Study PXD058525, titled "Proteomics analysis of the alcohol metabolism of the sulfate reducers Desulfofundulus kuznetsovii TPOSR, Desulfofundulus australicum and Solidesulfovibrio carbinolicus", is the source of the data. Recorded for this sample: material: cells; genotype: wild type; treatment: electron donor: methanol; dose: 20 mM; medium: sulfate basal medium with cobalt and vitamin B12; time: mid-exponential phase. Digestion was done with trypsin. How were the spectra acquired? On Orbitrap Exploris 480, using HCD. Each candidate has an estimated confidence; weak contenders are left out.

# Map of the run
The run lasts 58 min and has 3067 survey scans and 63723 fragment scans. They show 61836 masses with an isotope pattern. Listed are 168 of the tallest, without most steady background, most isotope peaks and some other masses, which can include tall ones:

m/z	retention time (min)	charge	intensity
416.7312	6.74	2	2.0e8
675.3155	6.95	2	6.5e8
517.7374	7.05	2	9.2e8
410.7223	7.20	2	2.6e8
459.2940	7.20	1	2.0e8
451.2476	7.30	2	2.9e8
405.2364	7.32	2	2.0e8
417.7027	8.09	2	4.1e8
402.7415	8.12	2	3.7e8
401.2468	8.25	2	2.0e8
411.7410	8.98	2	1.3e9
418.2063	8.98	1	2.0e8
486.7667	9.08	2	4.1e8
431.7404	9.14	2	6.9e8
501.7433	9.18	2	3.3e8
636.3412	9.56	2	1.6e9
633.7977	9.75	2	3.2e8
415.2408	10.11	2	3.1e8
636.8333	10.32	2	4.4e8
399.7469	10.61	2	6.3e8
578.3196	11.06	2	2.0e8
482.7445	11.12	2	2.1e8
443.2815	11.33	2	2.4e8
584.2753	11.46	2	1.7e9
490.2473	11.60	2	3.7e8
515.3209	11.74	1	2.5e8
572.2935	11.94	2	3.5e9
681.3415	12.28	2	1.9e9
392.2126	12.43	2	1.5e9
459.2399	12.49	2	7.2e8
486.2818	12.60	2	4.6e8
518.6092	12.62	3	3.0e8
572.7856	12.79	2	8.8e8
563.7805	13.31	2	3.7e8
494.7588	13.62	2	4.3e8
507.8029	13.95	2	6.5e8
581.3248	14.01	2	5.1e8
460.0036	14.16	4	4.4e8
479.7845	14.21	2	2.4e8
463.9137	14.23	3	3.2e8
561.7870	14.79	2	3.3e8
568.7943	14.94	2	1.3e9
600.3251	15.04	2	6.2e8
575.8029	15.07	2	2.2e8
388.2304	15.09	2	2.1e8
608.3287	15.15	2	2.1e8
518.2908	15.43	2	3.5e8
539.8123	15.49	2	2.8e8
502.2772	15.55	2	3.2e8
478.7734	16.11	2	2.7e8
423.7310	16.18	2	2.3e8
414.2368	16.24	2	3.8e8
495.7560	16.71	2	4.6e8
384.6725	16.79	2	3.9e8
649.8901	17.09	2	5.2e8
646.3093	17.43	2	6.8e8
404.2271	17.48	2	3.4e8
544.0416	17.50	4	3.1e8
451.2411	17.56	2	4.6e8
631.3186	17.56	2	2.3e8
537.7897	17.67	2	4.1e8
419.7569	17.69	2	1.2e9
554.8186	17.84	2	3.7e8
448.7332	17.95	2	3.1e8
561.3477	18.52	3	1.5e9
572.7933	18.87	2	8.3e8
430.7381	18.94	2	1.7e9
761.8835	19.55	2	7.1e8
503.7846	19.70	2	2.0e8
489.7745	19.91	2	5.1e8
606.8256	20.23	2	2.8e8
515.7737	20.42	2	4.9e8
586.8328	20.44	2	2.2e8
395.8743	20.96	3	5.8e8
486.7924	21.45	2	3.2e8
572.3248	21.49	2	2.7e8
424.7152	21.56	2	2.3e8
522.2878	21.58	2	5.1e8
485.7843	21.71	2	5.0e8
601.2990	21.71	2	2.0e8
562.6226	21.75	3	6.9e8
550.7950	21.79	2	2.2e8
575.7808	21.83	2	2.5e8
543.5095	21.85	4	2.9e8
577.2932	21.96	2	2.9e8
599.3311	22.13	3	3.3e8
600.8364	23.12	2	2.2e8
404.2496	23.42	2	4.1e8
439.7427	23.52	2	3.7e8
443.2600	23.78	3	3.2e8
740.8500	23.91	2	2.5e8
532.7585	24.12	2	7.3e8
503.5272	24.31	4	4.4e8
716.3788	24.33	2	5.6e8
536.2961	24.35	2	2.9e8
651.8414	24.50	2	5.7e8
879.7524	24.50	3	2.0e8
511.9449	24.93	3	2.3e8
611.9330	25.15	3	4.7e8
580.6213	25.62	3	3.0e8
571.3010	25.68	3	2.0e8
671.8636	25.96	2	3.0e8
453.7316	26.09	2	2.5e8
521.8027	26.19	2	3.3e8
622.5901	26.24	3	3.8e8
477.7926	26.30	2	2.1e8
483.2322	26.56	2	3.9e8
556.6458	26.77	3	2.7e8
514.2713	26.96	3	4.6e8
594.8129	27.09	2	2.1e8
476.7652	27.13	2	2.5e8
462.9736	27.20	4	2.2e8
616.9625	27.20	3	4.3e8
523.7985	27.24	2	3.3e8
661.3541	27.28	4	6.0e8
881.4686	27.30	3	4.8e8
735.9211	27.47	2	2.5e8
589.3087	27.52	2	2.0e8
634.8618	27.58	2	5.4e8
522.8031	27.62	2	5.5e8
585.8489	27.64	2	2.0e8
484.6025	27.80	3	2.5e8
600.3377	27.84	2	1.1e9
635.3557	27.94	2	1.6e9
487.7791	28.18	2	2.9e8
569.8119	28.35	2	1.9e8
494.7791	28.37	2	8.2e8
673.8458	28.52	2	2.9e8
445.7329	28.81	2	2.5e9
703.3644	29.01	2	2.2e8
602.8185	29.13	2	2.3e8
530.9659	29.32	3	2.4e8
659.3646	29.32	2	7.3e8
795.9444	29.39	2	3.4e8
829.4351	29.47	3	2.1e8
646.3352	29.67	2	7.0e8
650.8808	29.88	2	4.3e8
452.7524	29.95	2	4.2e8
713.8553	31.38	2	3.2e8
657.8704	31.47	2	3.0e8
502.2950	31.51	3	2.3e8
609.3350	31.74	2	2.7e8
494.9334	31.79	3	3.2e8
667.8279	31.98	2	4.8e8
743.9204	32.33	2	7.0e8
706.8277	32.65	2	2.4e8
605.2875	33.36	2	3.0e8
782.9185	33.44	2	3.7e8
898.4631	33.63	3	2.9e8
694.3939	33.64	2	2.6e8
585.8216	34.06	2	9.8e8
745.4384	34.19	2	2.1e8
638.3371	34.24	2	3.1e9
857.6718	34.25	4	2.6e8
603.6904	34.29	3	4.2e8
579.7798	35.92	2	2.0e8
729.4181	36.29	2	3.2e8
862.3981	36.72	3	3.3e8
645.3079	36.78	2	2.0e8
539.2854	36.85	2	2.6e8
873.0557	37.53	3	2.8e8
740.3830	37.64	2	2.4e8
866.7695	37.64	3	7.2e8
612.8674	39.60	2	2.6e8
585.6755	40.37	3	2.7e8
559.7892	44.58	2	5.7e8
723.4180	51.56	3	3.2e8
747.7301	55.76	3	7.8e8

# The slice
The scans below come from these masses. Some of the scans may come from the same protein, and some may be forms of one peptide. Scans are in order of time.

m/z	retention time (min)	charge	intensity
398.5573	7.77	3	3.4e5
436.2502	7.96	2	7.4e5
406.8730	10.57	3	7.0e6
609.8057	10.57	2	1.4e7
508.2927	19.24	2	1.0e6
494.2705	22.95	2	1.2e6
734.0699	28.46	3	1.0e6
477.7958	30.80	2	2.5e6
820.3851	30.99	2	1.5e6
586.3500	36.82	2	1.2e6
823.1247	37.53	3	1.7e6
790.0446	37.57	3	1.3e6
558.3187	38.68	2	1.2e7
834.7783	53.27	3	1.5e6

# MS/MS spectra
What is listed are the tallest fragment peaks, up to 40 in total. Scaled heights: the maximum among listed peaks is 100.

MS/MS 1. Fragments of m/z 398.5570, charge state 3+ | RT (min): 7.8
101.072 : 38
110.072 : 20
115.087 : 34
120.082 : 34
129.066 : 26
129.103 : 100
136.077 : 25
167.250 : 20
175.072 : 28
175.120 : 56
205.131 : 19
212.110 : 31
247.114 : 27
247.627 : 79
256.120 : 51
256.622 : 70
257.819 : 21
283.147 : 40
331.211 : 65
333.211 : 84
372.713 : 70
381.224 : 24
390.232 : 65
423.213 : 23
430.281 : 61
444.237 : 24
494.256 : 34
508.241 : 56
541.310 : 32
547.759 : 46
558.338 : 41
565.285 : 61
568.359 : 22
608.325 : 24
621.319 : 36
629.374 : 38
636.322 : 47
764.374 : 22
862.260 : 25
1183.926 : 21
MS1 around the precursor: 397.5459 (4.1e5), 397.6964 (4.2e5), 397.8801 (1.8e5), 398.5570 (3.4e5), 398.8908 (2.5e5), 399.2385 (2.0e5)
Peak assignments: y1 +R at 175.12, y3 +GV at 331.21, y4 +V at 430.28, y5 +Q at 558.34, y6 +A at 629.37, b3 +RHE at 423.21, b3++ at 212.11, b4 +A at 494.26, b4++ at 247.63, b5 +A at 565.29, b5++ at 283.15, b6 +A at 636.32, b7 +Q at 764.37, y5-NH3 at 541.31, a6 at 608.33, Q immonium at 101.07, H immonium at 110.07
Candidates:
- RHEAAAQVGVR [almost certain, 99%]

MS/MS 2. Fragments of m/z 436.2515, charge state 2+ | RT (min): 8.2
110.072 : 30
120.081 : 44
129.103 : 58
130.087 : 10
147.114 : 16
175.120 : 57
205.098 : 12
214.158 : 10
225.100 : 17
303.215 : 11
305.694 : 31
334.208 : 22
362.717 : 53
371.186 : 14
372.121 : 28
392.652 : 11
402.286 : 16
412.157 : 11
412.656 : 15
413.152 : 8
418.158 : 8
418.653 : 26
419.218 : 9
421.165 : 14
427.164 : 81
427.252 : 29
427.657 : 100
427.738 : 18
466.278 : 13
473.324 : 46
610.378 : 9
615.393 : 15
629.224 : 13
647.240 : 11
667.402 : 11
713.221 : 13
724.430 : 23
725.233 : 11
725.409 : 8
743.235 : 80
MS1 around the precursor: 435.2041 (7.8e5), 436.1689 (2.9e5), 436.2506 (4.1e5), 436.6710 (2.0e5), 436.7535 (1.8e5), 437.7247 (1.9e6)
Peak assignments: y1 +R at 175.12, y2 +K at 303.22, y3 +V at 402.29, y4 +A at 473.32, y5 +H at 610.38, y5++ at 305.69, y6 +G at 667.40, y6++ at 334.21, y7 +G at 724.43, y7++ at 362.72, b2 +FG at 205.10, precursor-H2O++ at 427.25, precursor-NH3++ at 427.74, H immonium at 110.07, F immonium at 120.08
Candidates:
- FGGHAVKR [almost certain, 99%]

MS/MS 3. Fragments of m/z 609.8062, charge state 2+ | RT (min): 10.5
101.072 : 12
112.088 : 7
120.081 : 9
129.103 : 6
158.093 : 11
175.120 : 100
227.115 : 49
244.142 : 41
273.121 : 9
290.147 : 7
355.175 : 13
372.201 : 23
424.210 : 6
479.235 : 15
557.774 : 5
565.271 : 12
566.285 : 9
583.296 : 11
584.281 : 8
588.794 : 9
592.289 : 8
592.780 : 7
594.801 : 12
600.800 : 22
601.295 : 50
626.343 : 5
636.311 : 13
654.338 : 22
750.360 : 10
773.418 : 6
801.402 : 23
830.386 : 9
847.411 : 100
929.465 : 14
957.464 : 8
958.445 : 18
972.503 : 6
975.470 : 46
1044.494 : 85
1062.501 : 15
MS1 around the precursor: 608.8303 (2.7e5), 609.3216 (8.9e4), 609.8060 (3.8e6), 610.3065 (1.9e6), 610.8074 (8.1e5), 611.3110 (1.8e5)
Peak assignments: y1 +R at 175.12, y2 +D at 290.15, y4 +FQ at 565.27, y5 +A at 636.31, y6 +N at 750.36, y7 +P at 847.41, y7++ at 424.21, y8 +Q at 975.47, y9++ +R at 566.29, b2 +SR at 244.14, b3 +Q at 372.20, b5 +PN at 583.30, b6 +A at 654.34, b7 +F at 801.40, b8 +Q at 929.47, b9 +D at 1044.49, y1-NH3 at 158.09, y2-NH3 at 273.12, y7-NH3 at 830.39, y8-H2O at 957.46, y8-NH3 at 958.45, y8-H2O++ at 479.24, y9-NH3++ at 557.77, b2-NH3 at 227.12, b3-NH3 at 355.18, a6 at 626.34, precursor-H2O++ at 600.80, precursor-NH3++ at 601.30, Q immonium at 101.07, R-NH3 immonium at 112.09, F immonium at 120.08
Candidates:
- SRQPNAFQDR [almost certain, 99%]

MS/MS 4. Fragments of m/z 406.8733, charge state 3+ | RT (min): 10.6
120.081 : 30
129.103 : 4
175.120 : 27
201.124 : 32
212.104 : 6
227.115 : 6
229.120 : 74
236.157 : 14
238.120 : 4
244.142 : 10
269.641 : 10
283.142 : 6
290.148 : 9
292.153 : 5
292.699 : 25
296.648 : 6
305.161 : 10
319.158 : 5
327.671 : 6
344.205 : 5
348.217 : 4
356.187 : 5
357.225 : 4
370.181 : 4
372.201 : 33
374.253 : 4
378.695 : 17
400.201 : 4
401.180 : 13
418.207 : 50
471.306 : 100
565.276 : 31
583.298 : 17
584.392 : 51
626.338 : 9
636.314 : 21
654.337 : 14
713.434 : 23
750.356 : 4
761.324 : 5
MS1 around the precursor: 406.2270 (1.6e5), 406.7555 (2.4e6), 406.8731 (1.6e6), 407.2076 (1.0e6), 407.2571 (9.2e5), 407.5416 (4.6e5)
Same neutral mass as scan 3, at another charge and at about the same time. The peaks in common include that scan's b3, b5, b6, y1, y2, y4, y5 and y6.
Peak assignments: y1 +R at 175.12, y2 +D at 290.15, y3 +Q at 418.21, y4 +F at 565.28, y4++ at 283.14, y5 +A at 636.31, y6 +N at 750.36, b2 +SR at 244.14, b3 +Q at 372.20, b5 +PN at 583.30, b5++ at 292.15, b6 +A at 654.34, b6++ at 327.67, y3-H2O at 400.20, y3-NH3 at 401.18, b2-NH3 at 227.12, b6-NH3++ at 319.16, a3 at 344.21, a6 at 626.34, PN internal at 212.10, F immonium at 120.08
Candidates:
- SRQPNAFQDR [almost certain, 99%]
Likely interfering peptide: VELPAKR, charge 2, m/z 406.76; its peaks: b2 at 229.12, y3 at 374.25, y4 at 471.31, y5 at 584.39, y6 at 713.43

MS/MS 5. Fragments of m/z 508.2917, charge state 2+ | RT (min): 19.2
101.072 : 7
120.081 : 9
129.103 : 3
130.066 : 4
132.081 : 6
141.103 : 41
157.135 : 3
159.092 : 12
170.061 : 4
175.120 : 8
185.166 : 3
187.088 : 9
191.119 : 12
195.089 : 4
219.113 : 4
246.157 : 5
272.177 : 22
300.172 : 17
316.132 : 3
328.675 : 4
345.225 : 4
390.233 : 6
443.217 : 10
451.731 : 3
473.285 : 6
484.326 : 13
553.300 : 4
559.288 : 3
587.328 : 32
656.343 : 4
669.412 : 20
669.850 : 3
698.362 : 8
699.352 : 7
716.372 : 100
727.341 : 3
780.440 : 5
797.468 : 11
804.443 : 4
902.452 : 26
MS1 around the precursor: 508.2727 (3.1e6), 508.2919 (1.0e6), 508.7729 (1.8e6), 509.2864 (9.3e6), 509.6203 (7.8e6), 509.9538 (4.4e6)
Peak assignments: y1 +R at 175.12, y4 +PVL at 484.33, y6 +GQ at 669.41, y7 +Q at 797.47, b2 +AF at 219.11, y7-NH3 at 780.44, a2 at 191.12, Q immonium at 101.07, F immonium at 120.08
Candidates:
- AFQGQPVLR [almost certain, 99%]
Likely interfering peptide: LWENQVAR, charge 2, m/z 508.27; its peaks: y2 at 246.16, b2 at 300.17, y3 at 345.23, y4 at 473.29, y5 at 587.33, y6 at 716.37, y7 at 902.45

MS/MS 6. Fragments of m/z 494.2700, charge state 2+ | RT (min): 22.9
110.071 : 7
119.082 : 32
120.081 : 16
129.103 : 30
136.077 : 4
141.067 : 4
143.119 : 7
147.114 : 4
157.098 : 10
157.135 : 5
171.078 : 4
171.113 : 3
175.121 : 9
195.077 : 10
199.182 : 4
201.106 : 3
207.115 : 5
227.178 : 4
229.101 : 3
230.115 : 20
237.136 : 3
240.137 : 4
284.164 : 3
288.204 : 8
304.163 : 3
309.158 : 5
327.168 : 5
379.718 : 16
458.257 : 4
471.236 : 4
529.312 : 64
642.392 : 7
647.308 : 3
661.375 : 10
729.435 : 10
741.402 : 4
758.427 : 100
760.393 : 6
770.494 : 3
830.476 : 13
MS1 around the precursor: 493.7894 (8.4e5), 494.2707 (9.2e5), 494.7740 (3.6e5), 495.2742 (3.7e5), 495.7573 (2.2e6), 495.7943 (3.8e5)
Peak assignments: y1 +R at 175.12, y2 +I at 288.20, y5 +MIE at 661.38, y6 +P at 758.43, y6++ at 379.72, b2 +TQ at 230.12, b3 +P at 327.17, y6-NH3 at 741.40, b3-H2O at 309.16
Candidates:
- TQPMIEIR [highly likely, 95%]

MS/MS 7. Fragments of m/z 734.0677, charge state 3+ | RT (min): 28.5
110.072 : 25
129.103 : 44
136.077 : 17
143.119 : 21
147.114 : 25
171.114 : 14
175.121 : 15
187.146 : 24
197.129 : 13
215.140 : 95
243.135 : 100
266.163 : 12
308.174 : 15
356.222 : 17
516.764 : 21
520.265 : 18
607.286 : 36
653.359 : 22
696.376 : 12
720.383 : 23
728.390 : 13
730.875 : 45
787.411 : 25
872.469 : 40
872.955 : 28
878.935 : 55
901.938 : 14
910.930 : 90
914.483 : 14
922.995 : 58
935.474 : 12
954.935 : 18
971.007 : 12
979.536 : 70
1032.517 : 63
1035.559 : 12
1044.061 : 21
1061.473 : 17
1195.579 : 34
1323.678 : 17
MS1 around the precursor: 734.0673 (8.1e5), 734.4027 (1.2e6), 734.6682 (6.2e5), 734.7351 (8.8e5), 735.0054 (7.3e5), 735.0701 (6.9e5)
Peak assignments: y1 +K at 147.11, y5 at 520.27, y6 +S at 607.29, y7 +I at 720.38, y9 +SQ at 935.47, y10 +P at 1032.52, y10++ at 516.76, y11 +Y at 1195.58, y12 +K at 1323.68, y13++ +H at 730.88, y14++ +L at 787.41, y16++ +GI at 872.47, y17++ +T at 923.00, y18++ +L at 979.54, y18+++ at 653.36, y19++ +E at 1044.06, y19+++ at 696.38, b2 +LE at 243.14, b3 +L at 356.22, y1-H2O at 129.10, y17-NH3++ at 914.48, y18-NH3++ at 971.01, y19-NH3++ at 1035.56, a2 at 215.14, precursor-NH3+++ at 728.39, GI-CO internal at 143.12, GI internal at 171.11, HK internal at 266.16, H immonium at 110.07, Y immonium at 136.08
Candidates:
- LELTGILHKYPSQISGGMQK [almost certain, 99%]

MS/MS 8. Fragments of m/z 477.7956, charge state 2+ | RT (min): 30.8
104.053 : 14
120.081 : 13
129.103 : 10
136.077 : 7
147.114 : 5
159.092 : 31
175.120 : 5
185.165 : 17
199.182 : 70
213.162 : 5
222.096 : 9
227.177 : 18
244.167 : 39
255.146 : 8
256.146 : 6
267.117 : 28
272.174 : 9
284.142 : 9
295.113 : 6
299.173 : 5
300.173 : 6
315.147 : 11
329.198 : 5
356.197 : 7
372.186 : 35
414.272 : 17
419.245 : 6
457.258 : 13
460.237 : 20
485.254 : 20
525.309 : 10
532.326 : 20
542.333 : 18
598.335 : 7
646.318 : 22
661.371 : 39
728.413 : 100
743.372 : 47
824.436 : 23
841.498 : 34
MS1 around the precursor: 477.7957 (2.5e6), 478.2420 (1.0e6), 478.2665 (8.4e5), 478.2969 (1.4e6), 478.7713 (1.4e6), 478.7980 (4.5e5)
Peak assignments: y1 +K at 147.11, y2 +P at 244.17, y4 +GL at 414.27, y5 +Q at 542.33, y6 +W at 728.41, y7 +L at 841.50, b2 +IL at 227.18, b5 +WQG at 598.34, y1-H2O at 129.10, y5-NH3 at 525.31, y6-NH3++ at 356.20, a2 at 199.18, QGL internal at 299.17, LW internal at 300.17, WQ internal at 315.15, LWQG internal at 485.25, W immonium at 159.09
Candidates:
- ILWQGLPK [almost certain, 99%]
Likely interfering peptide: MYELFPR, charge 2, m/z 478.24; its peaks: y1 at 175.12, y2 at 272.17, b2 at 295.11, y3 at 419.25, y4 at 532.33, y5 at 661.37, y6 at 824.44

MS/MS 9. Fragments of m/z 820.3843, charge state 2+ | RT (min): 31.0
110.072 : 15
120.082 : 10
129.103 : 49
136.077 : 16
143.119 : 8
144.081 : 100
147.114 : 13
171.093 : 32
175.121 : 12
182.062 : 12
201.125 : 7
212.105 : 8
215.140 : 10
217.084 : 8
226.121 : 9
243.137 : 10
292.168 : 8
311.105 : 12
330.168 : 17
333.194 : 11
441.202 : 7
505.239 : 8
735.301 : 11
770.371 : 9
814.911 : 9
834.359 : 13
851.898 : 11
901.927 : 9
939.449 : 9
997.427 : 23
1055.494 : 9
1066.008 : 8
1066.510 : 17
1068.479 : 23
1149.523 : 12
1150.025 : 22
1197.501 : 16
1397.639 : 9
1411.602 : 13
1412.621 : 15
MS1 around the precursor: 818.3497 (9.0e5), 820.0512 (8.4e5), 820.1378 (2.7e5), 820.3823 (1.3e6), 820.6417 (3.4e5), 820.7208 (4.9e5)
Peak assignments: y1 +R at 175.12, y5 at 505.24, y7 +DD at 735.30, y8 +V at 834.36, y9 +Y at 997.43, y10 +A at 1068.48, y11 +E at 1197.50, y13 +SL at 1397.64, b2 +LE at 243.14, b3 +S at 330.17, a2 at 215.14, Y immonium at 136.08
Candidates:
- LESLEAYVDDSGEGR [almost certain, 99%]

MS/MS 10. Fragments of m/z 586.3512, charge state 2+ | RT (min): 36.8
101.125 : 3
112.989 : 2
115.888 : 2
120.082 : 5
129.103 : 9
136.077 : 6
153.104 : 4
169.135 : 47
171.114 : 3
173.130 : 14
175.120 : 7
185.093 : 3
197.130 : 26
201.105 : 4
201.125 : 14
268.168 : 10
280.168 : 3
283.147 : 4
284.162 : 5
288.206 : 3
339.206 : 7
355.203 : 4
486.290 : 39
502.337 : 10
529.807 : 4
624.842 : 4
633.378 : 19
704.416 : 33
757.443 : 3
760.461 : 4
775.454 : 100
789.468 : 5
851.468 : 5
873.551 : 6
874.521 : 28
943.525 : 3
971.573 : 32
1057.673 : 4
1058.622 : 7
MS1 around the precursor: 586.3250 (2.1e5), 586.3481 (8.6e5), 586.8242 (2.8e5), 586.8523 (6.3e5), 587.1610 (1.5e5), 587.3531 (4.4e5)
Peak assignments: y1 +R at 175.12, y2 +L at 288.21, y4 +TL at 502.34, y5 +M at 633.38, y6 +A at 704.42, y7 +A at 775.45, y8 +V at 874.52, y9 +P at 971.57, y9++ at 486.29, y10++ +S at 529.81, b2 +IS at 201.13, y7-H2O at 757.44, b3-H2O at 280.17, a2 at 173.13, PV-CO internal at 169.14, VA internal at 171.11, SP internal at 185.09, PV internal at 197.13, PVA internal at 268.17, SPV internal at 284.16, PVAA internal at 339.21
Candidates:
- ISPVAAMTLLR [almost certain, 99%]

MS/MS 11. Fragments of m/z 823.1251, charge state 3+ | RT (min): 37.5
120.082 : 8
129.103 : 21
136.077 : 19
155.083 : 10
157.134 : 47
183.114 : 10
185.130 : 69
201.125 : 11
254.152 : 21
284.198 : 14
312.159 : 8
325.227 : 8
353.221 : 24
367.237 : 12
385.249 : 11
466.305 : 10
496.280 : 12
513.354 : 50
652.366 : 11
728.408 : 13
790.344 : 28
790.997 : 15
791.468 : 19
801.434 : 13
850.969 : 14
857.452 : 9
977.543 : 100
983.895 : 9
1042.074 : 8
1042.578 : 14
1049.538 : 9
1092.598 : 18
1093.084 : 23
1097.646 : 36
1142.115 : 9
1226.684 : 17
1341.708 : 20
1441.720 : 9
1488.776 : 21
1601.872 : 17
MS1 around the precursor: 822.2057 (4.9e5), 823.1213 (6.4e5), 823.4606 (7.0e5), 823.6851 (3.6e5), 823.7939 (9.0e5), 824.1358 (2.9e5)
Peak assignments: y4 at 513.35, y10 at 1097.65, y11 +E at 1226.68, y12 +D at 1341.71, y13 +F at 1488.78, y14 +L at 1601.87, y14++ at 801.43, y15++ +V at 850.97, y18++ +PGV at 977.54, y19++ +E at 1042.07, y20++ +T at 1092.60, y21++ +V at 1142.12, b2 +AL at 185.13, b3 +V at 284.20, b4 +T at 385.25, y1-H2O at 129.10, b4-H2O at 367.24, b5-H2O at 496.28, a2 at 157.13, PG internal at 155.08, VT-H2O internal at 183.11, VT internal at 201.13, PGV internal at 254.15, PGVV internal at 353.22, PGVVL internal at 466.31, F immonium at 120.08, y19++ isotope at 1042.58
Candidates:
- ALVTEPGVVLFDEPTTGLDPIRK [almost certain, 99%]

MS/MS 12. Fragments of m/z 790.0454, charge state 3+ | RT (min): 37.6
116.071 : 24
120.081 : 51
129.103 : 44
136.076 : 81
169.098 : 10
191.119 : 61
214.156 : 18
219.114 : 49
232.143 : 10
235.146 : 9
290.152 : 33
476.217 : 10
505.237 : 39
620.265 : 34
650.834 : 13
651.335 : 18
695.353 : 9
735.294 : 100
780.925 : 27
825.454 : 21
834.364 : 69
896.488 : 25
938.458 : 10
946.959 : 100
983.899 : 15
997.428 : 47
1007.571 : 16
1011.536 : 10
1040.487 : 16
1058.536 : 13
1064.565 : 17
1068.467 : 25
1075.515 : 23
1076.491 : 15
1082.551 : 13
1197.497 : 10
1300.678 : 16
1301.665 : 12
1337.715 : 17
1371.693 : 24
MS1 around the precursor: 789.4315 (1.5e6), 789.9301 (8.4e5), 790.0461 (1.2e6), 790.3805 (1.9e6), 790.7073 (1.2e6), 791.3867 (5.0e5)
Against scan 9, this peptide measures about 728.36 Da heavier. Shared peaks include that scan's y5, y7, y8, y9 and y10. Moved by the same mass: that scan's b3 to 1058.54 (b10 here).
Peak assignments: y2 +GR at 232.14, y5 +SGE at 505.24, y6 +D at 620.27, y7 +D at 735.29, y8 +V at 834.36, y9 +Y at 997.43, y10 +A at 1068.47, y17++ at 946.96, y20++ +AAD at 1075.52, b2 +AF at 219.11, b3 +A at 290.15, b5 +AD at 476.22, b10 at 1058.54, b12++ +LE at 650.83, b13 +A at 1371.69, a2 at 191.12, F immonium at 120.08, Y immonium at 136.08, b12++ isotope at 651.34
Candidates:
- AFAADPRLESLEAYVDDSGEGR [almost certain, 99%]

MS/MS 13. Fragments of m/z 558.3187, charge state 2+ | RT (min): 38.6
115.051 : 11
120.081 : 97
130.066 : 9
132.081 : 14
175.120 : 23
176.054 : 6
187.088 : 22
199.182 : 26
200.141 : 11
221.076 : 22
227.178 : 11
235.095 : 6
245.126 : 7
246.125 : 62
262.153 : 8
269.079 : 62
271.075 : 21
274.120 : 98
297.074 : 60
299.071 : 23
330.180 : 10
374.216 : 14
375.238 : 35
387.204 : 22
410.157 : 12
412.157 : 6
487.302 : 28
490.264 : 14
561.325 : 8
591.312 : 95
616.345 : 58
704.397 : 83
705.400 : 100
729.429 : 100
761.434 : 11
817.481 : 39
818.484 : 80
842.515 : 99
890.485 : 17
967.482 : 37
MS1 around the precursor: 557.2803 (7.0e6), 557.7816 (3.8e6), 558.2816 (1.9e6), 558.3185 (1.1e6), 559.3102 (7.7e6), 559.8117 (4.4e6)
Peak assignments: y1 +R at 175.12, y3 +AQ at 374.22, y4 +L at 487.30, y5 +E at 616.35, y6 +L at 729.43, y7 +L at 842.52, b2 +SW at 274.12, b3 +L at 387.20, a2 at 246.13
Candidates:
- SWLLELAQR [almost certain, 99%]

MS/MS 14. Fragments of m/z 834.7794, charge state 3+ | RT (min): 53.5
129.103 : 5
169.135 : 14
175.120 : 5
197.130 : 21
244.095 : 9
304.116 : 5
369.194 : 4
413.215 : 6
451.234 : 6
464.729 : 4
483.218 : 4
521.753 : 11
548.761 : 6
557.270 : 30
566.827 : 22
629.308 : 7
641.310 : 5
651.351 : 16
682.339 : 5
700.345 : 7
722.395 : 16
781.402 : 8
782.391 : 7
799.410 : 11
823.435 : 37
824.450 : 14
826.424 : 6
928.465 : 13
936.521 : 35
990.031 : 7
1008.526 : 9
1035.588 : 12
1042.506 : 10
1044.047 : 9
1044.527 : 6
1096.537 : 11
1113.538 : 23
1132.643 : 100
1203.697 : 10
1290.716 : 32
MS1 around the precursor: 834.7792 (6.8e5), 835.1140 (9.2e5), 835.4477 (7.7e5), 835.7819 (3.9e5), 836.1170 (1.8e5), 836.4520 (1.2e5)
Peak assignments: y1 +R at 175.12, y3 +FE at 451.23, y5 +SL at 651.35, y6 +A at 722.40, y7 +T at 823.44, y8 +I at 936.52, y9 +V at 1035.59, y10 +P at 1132.64, y10++ at 566.83, y12 +SA at 1290.72, b5 at 629.31, b6 +A at 700.35, b7 +V at 799.41, b8 +E at 928.47, b9 +N at 1042.51, b10 +A at 1113.54, b3-H2O at 369.19, b6-H2O at 682.34, b7-H2O at 781.40, b7-NH3 at 782.39, PV-CO internal at 169.14, PV internal at 197.13, EN internal at 244.10, VNQA internal at 413.22
Candidates:
- WTVNQAVENAVSAPVITASLFER [almost certain, 99%]

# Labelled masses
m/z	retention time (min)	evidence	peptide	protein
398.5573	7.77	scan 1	RHEAAAQVGVR	gnd
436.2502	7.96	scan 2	FGGHAVKR	gnd
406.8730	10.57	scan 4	SRQPNAFQDR	gnd
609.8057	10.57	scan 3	SRQPNAFQDR	gnd
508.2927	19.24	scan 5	AFQGQPVLR	ABC transporter ATP-binding protein (A0A4P6HSH3)
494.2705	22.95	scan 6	TQPMIEIR	ABC transporter ATP-binding protein (A0A4P6HSH3)
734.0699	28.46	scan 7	LELTGILHKYPSQISGGMQK	ABC transporter ATP-binding protein (A0A4P6HSH3)
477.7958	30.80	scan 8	ILWQGLPK	ABC transporter ATP-binding protein (A0A4P6HSH3)
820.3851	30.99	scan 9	LESLEAYVDDSGEGR	gnd
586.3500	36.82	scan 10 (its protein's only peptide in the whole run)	ISPVAAMTLLR	vapC (rests on one peptide)
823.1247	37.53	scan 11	ALVTEPGVVLFDEPTTGLDPIRK	ABC transporter ATP-binding protein (A0A4P6HSH3)
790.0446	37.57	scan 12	AFAADPRLESLEAYVDDSGEGR	gnd
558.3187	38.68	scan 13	SWLLELAQR	gnd
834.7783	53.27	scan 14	WTVNQAVENAVSAPVITASLFER	gnd

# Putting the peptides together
- Scans 1, 2, 3, 4, 9, 12, 13 and 14: 7 peptides of 6-phosphogluconate dehydrogenase (Decarboxylating) (gnd, A0A4P6HNX9, Solidesulfovibrio carbinolicus). These scans cover residues 107-117, 221-274, 277-286 and 295-302 of its 307 residues.
- Scans 5, 6, 7, 8 and 11: 5 peptides of ABC transporter ATP-binding protein (C3Y92_14290, A0A4P6HSH3, Solidesulfovibrio carbinolicus). These scans cover residues 2-9, 14-22, 129-148, 155-177 and 220-227 of its 256 residues.